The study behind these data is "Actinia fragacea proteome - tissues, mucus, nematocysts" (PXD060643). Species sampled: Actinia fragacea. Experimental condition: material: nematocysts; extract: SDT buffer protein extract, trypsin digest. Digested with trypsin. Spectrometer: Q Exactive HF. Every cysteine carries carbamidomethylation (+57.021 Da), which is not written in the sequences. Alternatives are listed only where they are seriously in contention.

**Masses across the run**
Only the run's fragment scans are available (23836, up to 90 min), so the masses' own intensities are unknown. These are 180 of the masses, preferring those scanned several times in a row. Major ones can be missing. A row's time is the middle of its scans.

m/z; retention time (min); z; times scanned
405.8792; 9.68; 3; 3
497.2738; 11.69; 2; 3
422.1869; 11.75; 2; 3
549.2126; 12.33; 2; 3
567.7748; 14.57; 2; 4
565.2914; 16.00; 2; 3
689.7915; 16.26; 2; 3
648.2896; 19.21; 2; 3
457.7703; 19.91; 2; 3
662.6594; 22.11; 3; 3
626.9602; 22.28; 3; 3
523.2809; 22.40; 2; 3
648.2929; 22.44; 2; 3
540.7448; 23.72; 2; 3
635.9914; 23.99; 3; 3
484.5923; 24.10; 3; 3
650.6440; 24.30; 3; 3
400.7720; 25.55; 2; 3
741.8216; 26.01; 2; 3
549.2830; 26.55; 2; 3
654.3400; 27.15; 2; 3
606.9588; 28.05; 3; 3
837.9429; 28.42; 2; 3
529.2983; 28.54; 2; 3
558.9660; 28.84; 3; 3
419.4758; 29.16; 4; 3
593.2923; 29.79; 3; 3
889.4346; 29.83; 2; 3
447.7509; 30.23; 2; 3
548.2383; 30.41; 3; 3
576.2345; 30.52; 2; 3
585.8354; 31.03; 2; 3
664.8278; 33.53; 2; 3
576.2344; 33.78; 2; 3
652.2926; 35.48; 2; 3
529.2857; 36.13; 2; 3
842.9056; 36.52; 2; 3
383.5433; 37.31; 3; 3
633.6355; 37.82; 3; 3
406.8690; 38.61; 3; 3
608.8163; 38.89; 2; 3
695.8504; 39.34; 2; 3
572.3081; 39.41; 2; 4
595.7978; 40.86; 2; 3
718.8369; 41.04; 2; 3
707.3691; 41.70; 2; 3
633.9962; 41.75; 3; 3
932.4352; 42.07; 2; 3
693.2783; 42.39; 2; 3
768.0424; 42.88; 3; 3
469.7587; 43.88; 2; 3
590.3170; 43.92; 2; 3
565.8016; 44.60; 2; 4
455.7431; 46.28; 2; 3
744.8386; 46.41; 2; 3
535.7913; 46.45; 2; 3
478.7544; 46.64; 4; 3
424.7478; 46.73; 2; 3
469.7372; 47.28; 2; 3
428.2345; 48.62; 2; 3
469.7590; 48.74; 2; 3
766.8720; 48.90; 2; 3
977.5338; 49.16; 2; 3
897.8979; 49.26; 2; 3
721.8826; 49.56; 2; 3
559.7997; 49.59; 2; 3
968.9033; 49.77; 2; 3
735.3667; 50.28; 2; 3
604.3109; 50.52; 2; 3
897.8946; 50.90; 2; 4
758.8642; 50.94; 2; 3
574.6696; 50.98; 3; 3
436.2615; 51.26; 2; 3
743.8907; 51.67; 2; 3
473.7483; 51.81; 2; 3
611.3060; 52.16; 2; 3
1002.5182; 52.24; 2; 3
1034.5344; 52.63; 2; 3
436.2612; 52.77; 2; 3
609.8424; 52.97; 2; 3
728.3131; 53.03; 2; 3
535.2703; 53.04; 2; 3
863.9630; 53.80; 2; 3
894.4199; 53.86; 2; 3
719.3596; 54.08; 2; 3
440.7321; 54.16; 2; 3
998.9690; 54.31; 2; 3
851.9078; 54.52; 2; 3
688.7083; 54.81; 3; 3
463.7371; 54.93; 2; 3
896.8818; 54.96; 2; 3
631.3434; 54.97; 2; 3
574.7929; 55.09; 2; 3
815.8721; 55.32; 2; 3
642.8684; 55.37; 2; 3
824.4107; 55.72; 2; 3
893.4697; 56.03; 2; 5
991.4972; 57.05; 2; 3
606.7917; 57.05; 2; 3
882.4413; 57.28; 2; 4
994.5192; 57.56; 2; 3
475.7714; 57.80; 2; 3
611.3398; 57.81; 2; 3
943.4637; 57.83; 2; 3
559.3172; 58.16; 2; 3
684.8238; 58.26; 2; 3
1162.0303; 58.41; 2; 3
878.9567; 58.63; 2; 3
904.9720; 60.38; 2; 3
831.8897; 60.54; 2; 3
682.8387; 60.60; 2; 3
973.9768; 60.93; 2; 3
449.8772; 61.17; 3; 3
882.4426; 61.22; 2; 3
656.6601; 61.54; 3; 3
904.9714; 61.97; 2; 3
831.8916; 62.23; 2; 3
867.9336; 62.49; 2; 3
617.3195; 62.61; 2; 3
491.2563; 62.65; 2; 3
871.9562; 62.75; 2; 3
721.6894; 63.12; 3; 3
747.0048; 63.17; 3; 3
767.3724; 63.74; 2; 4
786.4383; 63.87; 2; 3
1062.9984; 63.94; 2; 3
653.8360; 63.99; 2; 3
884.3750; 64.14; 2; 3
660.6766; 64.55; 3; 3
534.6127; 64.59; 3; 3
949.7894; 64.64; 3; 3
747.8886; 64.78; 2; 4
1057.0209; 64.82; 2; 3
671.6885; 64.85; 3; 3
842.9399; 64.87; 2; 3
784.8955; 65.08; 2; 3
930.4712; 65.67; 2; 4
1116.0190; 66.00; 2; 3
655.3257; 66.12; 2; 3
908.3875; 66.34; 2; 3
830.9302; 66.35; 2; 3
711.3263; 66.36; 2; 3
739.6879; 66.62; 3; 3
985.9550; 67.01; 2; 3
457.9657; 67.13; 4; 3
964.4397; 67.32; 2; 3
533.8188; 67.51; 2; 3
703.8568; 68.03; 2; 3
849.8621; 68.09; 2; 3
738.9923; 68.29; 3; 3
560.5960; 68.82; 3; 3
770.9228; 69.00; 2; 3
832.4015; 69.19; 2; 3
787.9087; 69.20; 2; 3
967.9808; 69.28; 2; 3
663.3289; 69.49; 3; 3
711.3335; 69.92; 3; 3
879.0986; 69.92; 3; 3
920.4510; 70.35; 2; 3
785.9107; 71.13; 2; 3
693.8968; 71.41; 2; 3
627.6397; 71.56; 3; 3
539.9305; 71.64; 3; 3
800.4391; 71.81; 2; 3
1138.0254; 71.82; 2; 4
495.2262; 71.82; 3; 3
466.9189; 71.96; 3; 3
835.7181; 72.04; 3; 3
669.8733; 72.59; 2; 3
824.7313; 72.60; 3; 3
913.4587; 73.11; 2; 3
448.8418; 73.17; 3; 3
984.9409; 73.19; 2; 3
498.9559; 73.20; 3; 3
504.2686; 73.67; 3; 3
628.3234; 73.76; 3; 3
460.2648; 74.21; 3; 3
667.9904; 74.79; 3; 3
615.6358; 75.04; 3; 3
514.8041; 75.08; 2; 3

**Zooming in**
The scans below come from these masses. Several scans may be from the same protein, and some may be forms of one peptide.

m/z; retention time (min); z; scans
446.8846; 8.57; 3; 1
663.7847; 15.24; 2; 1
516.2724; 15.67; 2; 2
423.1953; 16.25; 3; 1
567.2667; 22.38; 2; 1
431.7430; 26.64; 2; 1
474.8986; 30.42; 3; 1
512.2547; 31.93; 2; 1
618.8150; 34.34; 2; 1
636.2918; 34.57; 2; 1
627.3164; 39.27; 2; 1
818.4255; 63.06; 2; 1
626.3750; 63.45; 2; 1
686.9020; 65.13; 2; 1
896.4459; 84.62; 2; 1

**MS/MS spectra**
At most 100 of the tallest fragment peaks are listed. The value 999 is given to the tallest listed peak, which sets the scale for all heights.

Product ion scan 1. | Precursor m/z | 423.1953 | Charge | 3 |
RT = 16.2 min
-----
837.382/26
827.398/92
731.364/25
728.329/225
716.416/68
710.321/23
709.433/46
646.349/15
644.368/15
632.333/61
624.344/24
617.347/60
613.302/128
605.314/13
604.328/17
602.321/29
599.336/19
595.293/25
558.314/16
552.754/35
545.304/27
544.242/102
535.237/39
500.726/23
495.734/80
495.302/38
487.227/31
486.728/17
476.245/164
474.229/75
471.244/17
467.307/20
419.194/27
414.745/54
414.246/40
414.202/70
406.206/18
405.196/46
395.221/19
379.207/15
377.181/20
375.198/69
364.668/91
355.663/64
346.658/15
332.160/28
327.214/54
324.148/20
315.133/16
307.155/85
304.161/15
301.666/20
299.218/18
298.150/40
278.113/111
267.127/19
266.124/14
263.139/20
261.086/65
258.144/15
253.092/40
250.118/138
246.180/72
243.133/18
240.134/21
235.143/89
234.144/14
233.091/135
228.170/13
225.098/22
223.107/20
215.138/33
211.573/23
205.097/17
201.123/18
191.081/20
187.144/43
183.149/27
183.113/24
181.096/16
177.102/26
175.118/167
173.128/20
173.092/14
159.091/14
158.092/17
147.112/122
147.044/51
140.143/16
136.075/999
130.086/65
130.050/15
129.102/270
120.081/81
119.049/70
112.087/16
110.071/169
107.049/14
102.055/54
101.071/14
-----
Best candidate: YNYVDHTAER
Confidence in the match: 99%
Other contenders: -
Peak labels: Y immonium = 136.08; y6 = 728.33; H immonium = 110.07; y1 = 175.12; y4 = 476.25; a2 = 250.12; y5 = 613.30; b2 = 278.11; y9-NH3^2 = 544.24; y7 = 827.40; y6^2 = 364.67; int. YV-CO = 235.14; y5^2 = 307.16; y8^2 = 495.73; y7^2 = 414.20; y3 = 375.20; b2-NH3 = 261.09; y6-H2O^2 = 355.66; E immonium = 102.06; y7-H2O^2 = 405.20; y5-H2O^2 = 298.15; int. DH = 253.09; y9^2 = 552.75; y5-H2O = 595.29; y6-H2O = 710.32; int. DH-CO = 225.10; int. YV = 263.14; int. NYV = 377.18; y1-NH3 = 158.09; y8-H2O^2 = 486.73; R-NH3 immonium = 112.09; y2 = 304.16; int. TA = 173.09

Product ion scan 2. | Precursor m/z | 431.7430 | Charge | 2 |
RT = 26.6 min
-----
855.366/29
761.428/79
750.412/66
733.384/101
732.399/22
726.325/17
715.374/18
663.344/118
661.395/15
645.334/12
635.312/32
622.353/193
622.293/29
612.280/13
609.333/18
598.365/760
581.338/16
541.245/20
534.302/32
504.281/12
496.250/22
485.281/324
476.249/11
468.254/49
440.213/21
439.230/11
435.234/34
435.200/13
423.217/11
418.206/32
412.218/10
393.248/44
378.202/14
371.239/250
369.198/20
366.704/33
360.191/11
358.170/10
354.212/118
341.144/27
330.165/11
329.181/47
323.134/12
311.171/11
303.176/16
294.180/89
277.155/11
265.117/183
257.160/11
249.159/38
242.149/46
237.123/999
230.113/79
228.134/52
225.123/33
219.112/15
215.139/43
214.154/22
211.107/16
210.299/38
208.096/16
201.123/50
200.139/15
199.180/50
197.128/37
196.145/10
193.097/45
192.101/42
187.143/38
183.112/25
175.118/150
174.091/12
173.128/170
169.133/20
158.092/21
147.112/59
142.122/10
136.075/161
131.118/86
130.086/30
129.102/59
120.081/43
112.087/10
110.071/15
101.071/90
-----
Best candidate: TYLNPVR
Confidence in the match: 99%
Other contenders: -
Peak labels: a2 = 237.12; y5 = 598.37; y4 = 485.28; y3 = 371.24; b2 = 265.12; Y immonium = 136.08; y1 = 175.12; y3-NH3 = 354.21; y6 = 761.43; int. LN = 228.13; y4-NH3 = 468.25; int. YL-CO = 249.16; int. PV = 197.13; y1-NH3 = 158.09; int. PV-CO = 169.13; y5-NH3 = 581.34; int. LN-CO = 200.14; b3 = 378.20; int. NPV = 311.17; int. YL = 277.16; y2-NH3 = 257.16; b3-H2O = 360.19; R-NH3 immonium = 112.09
Probably mixed in: LTIIENAGDGHR (3+), giving b2 = 215.14; y3 = 369.20; y5 = 541.25; y6 = 612.28; y7 = 726.33; y8 = 855.37

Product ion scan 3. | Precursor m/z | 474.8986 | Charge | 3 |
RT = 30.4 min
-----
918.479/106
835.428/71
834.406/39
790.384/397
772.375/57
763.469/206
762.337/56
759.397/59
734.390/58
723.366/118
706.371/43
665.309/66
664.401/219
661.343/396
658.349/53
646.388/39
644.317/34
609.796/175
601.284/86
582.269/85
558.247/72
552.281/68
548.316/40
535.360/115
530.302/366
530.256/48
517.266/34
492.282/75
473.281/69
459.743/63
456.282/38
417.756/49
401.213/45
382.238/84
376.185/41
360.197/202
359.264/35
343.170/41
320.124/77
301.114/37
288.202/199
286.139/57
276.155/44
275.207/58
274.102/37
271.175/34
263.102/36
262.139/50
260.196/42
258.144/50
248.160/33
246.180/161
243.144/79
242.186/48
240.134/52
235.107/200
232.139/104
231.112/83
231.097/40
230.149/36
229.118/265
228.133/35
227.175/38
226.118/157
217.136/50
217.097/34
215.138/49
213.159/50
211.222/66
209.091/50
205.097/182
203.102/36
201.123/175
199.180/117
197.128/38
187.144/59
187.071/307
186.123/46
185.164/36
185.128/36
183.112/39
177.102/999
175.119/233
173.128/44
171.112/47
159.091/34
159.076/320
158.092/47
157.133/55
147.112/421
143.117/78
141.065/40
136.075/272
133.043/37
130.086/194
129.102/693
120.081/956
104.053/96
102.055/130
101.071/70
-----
Best candidate: GFDANKEMGLQGR
Confidence in the match: 99%
Other contenders: -
Peak labels: a2 = 177.10; F immonium = 120.08; y7 = 790.38; y6 = 661.34; y5 = 530.30; y1 = 175.12; y3 = 360.20; b2 = 205.10; y11^2 = 609.80; E immonium = 102.06; y8 = 918.48; y2 = 232.14; M immonium = 104.05; y11-NH3^2 = 601.28; b3 = 320.12; Q immonium = 101.07; y4 = 473.28; y10^2 = 552.28; y8^2 = 459.74; y7-H2O = 772.38; b7 = 762.34; y1-NH3 = 158.09; y3-NH3 = 343.17; int. DAN = 301.11; y6-NH3 = 644.32

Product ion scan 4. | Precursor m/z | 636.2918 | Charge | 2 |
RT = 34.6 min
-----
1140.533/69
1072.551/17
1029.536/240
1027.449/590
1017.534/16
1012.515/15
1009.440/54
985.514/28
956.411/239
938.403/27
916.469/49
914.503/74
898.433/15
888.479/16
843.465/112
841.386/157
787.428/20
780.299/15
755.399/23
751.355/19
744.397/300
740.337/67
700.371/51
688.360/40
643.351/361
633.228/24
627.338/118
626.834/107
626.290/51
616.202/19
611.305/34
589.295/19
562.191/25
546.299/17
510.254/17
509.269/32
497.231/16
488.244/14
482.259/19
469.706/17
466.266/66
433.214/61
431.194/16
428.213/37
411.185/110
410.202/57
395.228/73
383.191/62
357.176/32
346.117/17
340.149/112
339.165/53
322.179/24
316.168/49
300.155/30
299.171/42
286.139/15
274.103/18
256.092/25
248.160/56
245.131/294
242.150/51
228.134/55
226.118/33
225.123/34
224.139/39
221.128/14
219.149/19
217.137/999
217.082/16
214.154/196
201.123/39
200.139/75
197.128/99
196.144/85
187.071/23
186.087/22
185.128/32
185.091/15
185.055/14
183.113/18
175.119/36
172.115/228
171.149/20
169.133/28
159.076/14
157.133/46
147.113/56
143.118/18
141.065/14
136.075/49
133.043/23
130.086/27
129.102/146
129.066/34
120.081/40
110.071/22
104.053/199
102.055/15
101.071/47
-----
Best candidate: MLADTNCAFTK
Confidence in the match: 99%
Other contenders: -
Peak labels: a2 = 217.14; y9 = 1027.45; b2 = 245.13; y8 = 956.41; M immonium = 104.05; y7 = 841.39; y1-H2O = 129.10; y3 = 395.23; y10 = 1140.53; y6 = 740.34; y4 = 466.27; y2 = 248.16; y1 = 147.11; y9-H2O = 1009.44; y5 = 626.29; b3 = 316.17; int. LA-CO = 157.13; F immonium = 120.08; int. LA = 185.13; int. LAD = 300.16; y1-NH3 = 130.09; y8-H2O = 938.40; int. AD = 187.07; C(cam) immonium = 133.04; int. NCA = 346.12; y8-H2O^2 = 469.71; b4 = 431.19; int. DT = 217.08; int. AD-CO = 159.08

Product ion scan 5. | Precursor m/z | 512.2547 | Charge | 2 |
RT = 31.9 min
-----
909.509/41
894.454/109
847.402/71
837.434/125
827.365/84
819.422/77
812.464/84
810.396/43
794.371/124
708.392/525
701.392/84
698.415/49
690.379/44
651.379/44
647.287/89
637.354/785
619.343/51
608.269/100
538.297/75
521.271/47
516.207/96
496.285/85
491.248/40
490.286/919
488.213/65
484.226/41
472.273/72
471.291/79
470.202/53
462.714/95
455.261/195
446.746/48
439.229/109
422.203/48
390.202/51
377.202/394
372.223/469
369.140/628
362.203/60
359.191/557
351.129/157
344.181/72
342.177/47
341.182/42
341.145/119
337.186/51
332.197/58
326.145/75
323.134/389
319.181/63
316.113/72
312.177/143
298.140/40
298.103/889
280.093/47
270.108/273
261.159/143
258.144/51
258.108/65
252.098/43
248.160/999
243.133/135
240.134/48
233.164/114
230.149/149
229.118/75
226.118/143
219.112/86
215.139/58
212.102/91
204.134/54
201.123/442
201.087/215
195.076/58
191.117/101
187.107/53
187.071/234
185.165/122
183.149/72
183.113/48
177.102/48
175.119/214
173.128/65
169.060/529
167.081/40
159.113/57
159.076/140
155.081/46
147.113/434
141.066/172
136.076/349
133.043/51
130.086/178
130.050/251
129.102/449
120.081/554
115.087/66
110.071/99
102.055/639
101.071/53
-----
Best candidate: EGEAFLETK
Confidence in the match: 99%
Other contenders: -
Peak labels: y2 = 248.16; y4 = 490.29; b3-H2O = 298.10; y5 = 637.35; a1 = 102.06; b4-H2O = 369.14; y3-H2O = 359.19; F immonium = 120.08; b2-H2O = 169.06; y6 = 708.39; y1-H2O = 129.10; y1 = 147.11; y3 = 377.20; b2 = 187.07; int. EA = 201.09; y1-NH3 = 130.09; y2-H2O = 230.15; int. FL = 261.16; a2 = 159.08; int. LE = 243.13; y7 = 837.43; int. FL-CO = 233.16; y8 = 894.45; int. AF-CO = 191.12; b5-H2O = 516.21; int. AF = 219.11; y7-H2O = 819.42; b3 = 316.11; int. LET = 344.18; y4-H2O = 472.27; int. GEA = 258.11; y5^2 = 319.18; int. LE-CO = 215.14; int. AFL = 332.20; y5-H2O = 619.34; int. FLE = 390.20; y6-H2O = 690.38; int. FLET = 491.25

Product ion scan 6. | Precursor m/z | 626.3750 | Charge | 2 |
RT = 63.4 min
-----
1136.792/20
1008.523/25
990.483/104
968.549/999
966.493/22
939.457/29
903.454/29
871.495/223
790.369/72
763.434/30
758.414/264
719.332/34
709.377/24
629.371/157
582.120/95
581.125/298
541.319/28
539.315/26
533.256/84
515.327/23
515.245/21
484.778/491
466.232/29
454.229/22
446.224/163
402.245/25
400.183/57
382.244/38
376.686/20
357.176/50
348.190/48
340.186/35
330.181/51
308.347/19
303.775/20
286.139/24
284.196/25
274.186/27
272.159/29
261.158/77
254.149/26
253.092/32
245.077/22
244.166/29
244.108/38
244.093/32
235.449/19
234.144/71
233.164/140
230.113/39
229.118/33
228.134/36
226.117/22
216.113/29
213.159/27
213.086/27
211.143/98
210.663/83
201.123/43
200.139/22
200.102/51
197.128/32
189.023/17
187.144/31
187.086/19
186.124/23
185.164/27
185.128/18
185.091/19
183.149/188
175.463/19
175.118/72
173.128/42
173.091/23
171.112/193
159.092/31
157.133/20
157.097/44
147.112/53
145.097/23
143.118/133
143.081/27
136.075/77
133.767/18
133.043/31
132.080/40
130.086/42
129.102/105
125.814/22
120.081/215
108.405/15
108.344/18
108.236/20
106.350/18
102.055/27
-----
Best candidate: GIIPLENLQVR
Confidence in the match: 99%
Other contenders: -
Peak labels: y8 = 968.55; y8^2 = 484.78; y6 = 758.41; y7 = 871.50; b2 = 171.11; int. IP-CO = 183.15; y5 = 629.37; a2 = 143.12; int. IP = 211.14; y1 = 175.12; int. LEN = 357.18; int. NL = 228.13; int. PLE = 340.19; int. EN = 244.09; y9^2 = 541.32; y2 = 274.19; E immonium = 102.06; y3 = 402.25; b3 = 284.20; y4 = 515.33; int. NL-CO = 200.14; int. PLEN = 454.23
Probably mixed in: IFSLAWSPDSK (2+), giving y1 = 147.11; y2 = 234.14; b2 = 261.16; b3 = 348.19; y4 = 446.22; y5 = 533.26; y6 = 719.33; y7 = 790.37; y8 = 903.45; y9 = 990.48

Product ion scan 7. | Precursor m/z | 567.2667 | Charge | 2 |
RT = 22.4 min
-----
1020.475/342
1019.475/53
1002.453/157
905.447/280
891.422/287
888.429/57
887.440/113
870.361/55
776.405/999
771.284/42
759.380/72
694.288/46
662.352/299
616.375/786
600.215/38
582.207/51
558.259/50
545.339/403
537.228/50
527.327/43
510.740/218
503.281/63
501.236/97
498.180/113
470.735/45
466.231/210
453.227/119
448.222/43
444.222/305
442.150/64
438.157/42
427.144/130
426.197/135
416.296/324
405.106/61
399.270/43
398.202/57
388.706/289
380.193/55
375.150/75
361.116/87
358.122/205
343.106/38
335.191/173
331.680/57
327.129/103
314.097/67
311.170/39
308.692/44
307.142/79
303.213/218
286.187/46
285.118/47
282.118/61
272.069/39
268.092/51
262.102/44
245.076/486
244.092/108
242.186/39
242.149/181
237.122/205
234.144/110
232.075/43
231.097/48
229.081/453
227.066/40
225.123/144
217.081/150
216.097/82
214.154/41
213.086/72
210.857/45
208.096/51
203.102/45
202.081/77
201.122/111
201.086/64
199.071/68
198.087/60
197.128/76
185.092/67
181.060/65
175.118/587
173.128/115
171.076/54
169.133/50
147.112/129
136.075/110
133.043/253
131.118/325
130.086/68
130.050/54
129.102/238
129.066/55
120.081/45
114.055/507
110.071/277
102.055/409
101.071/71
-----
Best candidate: [Acetyl]-ADECAELKR
Confidence in the match: 99%
Other contenders: -
Peak labels: y6 = 776.41; y5 = 616.38; y1 = 175.12; b1 = 114.06; int. DE = 245.08; b2 = 229.08; E immonium = 102.06; y4 = 545.34; y8 = 1020.48; y3 = 416.30; y7-H2O^2 = 444.22; y6^2 = 388.71; y7 = 905.45; C(cam) immonium = 133.04; y8^2 = 510.74; y2 = 303.21; b3 = 358.12; int. DE-CO = 217.08; y7^2 = 453.23; y7-H2O = 887.44; int. ECA = 361.12; y6-NH3 = 759.38; a2 = 201.09; int. DEC = 405.11; y7-NH3 = 888.43; y6-NH3^2 = 380.19; precursor-H2O^2 = 558.26; y2-NH3 = 286.19; y5^2 = 308.69; y3-NH3 = 399.27; int. CA = 232.08; y4-H2O = 527.33; int. DE-H2O = 227.07; int. LK = 242.19; int. ECA-H2O = 343.11

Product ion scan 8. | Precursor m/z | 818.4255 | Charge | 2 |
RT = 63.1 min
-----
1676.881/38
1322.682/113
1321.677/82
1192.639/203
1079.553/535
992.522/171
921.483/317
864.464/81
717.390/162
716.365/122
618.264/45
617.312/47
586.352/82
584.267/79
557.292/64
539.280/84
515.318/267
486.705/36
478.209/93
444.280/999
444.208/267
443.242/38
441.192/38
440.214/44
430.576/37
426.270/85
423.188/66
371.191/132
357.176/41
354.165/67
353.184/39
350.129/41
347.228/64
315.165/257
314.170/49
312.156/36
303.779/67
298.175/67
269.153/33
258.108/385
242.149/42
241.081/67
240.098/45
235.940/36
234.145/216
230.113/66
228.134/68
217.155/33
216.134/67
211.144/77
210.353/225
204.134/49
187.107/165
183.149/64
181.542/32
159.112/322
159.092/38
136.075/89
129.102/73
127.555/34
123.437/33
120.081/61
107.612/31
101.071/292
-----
Best candidate: not identified

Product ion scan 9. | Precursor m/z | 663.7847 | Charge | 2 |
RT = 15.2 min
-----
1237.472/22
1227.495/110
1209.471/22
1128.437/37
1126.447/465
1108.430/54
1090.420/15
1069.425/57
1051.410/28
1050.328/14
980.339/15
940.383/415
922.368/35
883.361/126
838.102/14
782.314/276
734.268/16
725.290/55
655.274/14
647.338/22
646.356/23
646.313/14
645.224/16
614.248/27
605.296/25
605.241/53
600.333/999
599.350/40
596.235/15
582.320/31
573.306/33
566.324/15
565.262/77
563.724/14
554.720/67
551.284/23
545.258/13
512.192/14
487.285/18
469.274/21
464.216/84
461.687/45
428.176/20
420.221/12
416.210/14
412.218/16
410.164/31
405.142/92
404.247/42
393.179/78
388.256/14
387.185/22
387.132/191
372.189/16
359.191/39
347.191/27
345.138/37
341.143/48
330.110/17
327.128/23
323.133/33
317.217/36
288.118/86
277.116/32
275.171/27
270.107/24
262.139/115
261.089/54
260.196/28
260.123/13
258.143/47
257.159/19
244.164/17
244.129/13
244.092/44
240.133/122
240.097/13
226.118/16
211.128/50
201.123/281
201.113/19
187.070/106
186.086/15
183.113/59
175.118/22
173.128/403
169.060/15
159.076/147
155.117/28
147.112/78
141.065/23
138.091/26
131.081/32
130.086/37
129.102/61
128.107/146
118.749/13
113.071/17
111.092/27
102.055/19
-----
Best candidate: not identified

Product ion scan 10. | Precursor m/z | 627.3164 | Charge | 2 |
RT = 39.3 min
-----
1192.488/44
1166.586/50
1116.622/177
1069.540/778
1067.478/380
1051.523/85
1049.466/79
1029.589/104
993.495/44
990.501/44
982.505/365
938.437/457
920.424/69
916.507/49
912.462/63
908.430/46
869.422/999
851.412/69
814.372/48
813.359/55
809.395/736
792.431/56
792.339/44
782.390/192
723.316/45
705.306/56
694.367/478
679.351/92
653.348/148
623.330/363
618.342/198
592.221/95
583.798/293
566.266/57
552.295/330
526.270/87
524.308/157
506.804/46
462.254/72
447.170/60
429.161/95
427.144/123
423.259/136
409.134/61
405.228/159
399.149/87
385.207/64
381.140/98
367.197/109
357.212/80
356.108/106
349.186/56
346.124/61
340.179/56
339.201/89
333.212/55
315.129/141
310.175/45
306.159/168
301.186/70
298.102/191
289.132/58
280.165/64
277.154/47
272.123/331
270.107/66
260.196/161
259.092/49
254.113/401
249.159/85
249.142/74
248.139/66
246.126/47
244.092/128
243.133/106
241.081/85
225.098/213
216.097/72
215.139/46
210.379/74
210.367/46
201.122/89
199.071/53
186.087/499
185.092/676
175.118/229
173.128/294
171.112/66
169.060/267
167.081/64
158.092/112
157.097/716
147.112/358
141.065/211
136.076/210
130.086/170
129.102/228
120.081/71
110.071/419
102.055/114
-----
Best candidate: SPSLSEETYLK
Confidence in the match: 99%
Other contenders: -
Peak labels: y7 = 869.42; y9 = 1069.54; a2 = 157.10; b2 = 185.09; b3-H2O = 254.11; y8 = 982.51; y1 = 147.11; b3 = 272.12; y10^2 = 583.80; y1-H2O = 129.10; Y immonium = 136.08; y6 = 782.39; y1-NH3 = 130.09; y2 = 260.20; y4 = 524.31; y5 = 653.35; y3 = 423.26; E immonium = 102.06; b4-H2O = 367.20; y9-H2O^2 = 526.27; y9-H2O = 1051.52; a4 = 357.21; y7-H2O = 851.41; b2-H2O = 167.08; b4 = 385.21; int. SEE = 346.12; int. SEET = 447.17; b8-H2O = 813.36; y10 = 1166.59
Probably mixed in: HSLNNLIESVK (2+), giving b2 = 225.10; y3 = 333.21; y4 = 462.25; b5 = 566.27; b6 = 679.35; b7 = 792.43; y8 = 916.51; y9 = 1029.59; y10 = 1116.62

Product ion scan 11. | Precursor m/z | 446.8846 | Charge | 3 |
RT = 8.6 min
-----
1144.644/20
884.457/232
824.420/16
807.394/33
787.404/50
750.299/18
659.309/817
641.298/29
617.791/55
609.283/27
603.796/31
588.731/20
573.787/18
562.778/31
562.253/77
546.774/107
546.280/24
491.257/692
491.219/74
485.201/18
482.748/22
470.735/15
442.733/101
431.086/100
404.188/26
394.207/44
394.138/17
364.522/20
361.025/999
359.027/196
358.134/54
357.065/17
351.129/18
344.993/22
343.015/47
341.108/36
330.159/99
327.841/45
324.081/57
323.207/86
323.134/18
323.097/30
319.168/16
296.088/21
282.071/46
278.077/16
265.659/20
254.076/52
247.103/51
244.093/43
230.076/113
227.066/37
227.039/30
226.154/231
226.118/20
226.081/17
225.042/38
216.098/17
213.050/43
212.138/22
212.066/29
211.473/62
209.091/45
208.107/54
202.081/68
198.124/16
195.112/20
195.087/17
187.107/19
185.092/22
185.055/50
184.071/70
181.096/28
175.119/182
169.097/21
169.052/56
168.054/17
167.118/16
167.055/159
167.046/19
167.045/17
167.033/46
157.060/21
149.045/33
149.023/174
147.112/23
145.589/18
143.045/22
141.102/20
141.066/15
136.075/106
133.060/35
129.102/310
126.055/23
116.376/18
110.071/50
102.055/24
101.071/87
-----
Best candidate: NDQPPKPASNDR
Confidence in the match: 99%
Other contenders: -
Peak labels: y6 = 659.31; y9^2 = 491.26; y8 = 884.46; int. PK = 226.15; y1 = 175.12; b2 = 230.08; y10-NH3^2 = 546.77; y8^2 = 442.73; y6^2 = 330.16; Q immonium = 101.07; int. PPK = 323.21; y5 = 562.25; y4 = 491.22; a2 = 202.08; b3 = 358.13; y7 = 787.40; y9^3 = 327.84; y7^2 = 394.21; int. DQ = 244.09; b2-NH3 = 213.05; b3-NH3 = 341.11; y11-H2O^2 = 603.80; y6-H2O = 641.30; b2-H2O = 212.07; y3 = 404.19; y10-H2O^2 = 546.28; y9-NH3^2 = 482.75; int. PA = 169.10; int. PA-CO = 141.10; int. QP = 226.12; int. PP = 195.11; int. PASND = 485.20; int. DQ-CO = 216.10; int. PP-CO = 167.12; int. QP-CO = 198.12

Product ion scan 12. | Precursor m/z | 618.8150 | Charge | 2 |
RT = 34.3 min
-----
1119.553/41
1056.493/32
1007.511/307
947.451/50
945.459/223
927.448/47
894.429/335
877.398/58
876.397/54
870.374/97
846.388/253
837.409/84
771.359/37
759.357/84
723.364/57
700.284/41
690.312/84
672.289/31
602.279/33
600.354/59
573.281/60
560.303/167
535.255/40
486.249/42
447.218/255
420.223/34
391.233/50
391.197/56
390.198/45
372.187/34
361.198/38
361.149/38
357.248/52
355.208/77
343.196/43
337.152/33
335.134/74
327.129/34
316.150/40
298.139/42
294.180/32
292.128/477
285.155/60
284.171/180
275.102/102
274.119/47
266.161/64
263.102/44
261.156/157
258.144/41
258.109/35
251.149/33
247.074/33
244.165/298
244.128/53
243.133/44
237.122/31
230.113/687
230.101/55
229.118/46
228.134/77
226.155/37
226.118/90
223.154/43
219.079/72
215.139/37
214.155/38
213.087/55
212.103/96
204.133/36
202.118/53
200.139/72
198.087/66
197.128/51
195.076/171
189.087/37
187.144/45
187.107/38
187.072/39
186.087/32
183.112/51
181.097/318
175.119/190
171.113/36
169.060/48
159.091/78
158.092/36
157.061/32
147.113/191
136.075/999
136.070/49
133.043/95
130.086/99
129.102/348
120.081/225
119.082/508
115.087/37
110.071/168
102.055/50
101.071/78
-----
Best candidate: TQIGNYLGENK
Confidence in the match: 99%
Other contenders: -
Peak labels: Y immonium = 136.08; b2 = 230.11; y1-H2O = 129.10; y8 = 894.43; y9 = 1007.51; y4 = 447.22; y1 = 147.11; y5 = 560.30; y2 = 261.16; y1-NH3 = 130.09; b2-H2O = 212.10; y7 = 837.41; Q immonium = 101.07; int. GNY = 335.13; int. IGN = 285.16; y8-NH3 = 877.40; y6 = 723.36; int. NYL = 391.20; b2-NH3 = 213.09; a2 = 202.12; y2-NH3 = 244.13; E immonium = 102.06; y3 = 390.20; b3 = 343.20; y3-H2O = 372.19

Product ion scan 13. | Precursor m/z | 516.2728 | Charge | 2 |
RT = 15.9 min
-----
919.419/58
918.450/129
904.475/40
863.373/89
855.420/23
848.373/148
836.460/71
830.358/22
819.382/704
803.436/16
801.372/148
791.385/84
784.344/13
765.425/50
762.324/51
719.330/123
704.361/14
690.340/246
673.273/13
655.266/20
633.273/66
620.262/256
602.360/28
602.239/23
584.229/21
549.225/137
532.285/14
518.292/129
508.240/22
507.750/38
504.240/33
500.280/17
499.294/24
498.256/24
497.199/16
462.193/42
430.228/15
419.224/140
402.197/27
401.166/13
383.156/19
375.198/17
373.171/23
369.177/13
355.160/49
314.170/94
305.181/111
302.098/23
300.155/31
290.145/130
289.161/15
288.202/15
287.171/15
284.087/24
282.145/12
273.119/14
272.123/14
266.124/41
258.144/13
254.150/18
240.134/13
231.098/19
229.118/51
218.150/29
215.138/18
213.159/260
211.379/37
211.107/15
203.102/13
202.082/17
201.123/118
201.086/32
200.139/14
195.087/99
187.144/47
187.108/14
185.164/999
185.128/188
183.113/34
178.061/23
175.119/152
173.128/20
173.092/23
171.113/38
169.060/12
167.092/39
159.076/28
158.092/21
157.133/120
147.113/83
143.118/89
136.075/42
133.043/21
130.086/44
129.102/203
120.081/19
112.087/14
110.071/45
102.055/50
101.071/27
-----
Best candidate: VIEDGTELR
Confidence in the match: 70%
Other contenders: anything else (30%)
Peak labels: a2 = 185.16; y7 = 819.38; b2 = 213.16; y6 = 690.34; y1 = 175.12; y7-H2O = 801.37; y4 = 518.29; E immonium = 102.06; int. EDG-H2O = 284.09; int. EDG = 302.10; y1-NH3 = 158.09; y4-H2O = 500.28; y2 = 288.20; R-NH3 immonium = 112.09
Probably mixed in: GLTEEEAER (2+), giving b2 = 171.11; y3 = 375.20; y4 = 504.24; y6 = 762.32; y7 = 863.37

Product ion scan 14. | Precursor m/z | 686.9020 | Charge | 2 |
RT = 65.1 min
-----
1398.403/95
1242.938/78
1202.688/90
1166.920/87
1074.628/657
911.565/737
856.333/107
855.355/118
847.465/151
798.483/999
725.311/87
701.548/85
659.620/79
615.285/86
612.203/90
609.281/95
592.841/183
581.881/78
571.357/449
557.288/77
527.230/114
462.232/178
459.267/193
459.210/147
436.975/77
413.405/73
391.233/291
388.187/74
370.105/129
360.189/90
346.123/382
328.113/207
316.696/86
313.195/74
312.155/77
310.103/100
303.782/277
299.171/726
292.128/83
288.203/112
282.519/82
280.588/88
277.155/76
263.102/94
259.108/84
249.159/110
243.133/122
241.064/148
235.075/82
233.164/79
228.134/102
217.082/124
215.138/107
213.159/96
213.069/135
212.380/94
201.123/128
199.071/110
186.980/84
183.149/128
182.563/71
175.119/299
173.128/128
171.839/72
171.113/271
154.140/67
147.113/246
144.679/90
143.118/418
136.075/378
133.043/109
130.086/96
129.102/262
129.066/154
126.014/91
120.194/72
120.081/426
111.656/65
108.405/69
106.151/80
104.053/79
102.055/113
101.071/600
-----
Best candidate: GLQYILNPSLVR
Confidence in the match: 99%
Other contenders: -
Peak labels: y7 = 798.48; y8 = 911.57; b3 = 299.17; y9 = 1074.63; Q immonium = 101.07; y5 = 571.36; a2 = 143.12; Y immonium = 136.08; y1 = 175.12; y7-NH3^2 = 391.23; b2 = 171.11; y10-H2O^2 = 592.84; b4 = 462.23; y10 = 1202.69

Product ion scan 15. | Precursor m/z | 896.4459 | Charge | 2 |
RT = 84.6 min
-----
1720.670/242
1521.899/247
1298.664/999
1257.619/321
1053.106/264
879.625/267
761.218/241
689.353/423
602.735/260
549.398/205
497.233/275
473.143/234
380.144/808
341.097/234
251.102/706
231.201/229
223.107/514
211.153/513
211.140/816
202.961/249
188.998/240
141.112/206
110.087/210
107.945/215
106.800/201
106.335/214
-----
Best candidate: not identified

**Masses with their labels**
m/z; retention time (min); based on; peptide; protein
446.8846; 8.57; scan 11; NDQPPKPASNDR; Zyxin (A0A6P8H1K7)
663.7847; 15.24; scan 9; not assigned; -
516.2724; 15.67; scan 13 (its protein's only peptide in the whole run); VIEDGTELR (uncertain); Uncharacterized protein LOC116295101 isoform X1 (A0A6P8I1C5), if the peptide is right (rests on one peptide)
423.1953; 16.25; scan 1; YNYVDHTAER; Uncharacterized protein LOC116304714 (A0A6P8ITV1)
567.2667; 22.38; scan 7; [Acetyl]-ADECAELKR; HIV Tat-specific factor 1-like (A0A6P8IJX9)
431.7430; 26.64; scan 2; TYLNPVR; Uncharacterized protein LOC116304714 (A0A6P8ITV1)
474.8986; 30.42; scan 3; GFDANKEMGLQGR; Myotrophin-like (A0A6P8GY91)
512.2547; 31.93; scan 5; EGEAFLETK; HIV Tat-specific factor 1-like (A0A6P8IJX9)
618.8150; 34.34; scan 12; TQIGNYLGENK; Cytohesin-1-like (A0A6P8I142)
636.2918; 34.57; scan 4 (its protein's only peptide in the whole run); MLADTNCAFTK; Peroxiredoxin-5 (A0A6P8J1R1) (rests on one peptide)
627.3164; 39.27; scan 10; SPSLSEETYLK; E3 ubiquitin-protein ligase TRIM71-like (A0A6P8III9)
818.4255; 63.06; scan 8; not assigned; -
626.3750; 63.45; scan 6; GIIPLENLQVR; Cytohesin-1-like (A0A6P8I142)
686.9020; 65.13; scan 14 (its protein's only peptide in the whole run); GLQYILNPSLVR; Regulator of chromosome condensation-like (A0A6P8HUH7) (rests on one peptide)
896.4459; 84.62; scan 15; not assigned; -

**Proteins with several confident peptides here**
- Scans 1 and 2: 2 peptides of Uncharacterized protein LOC116304714 (LOC116304714, A0A6P8ITV1, Actinia tenebrosa). These scans cover residues 12-21 and 260-266 of its 453 residues.
- Scans 5 and 7: 2 peptides of HIV Tat-specific factor 1-like (LOC116301984, A0A6P8IJX9, Actinia tenebrosa). These scans cover residues 2-10 and 20-28 of its 202 residues.
- Scans 6 and 12: 2 peptides of Cytohesin-1-like (LOC116295042, A0A6P8I142, Actinia tenebrosa). These scans cover residues 118-128 and 310-320 of its 405 residues.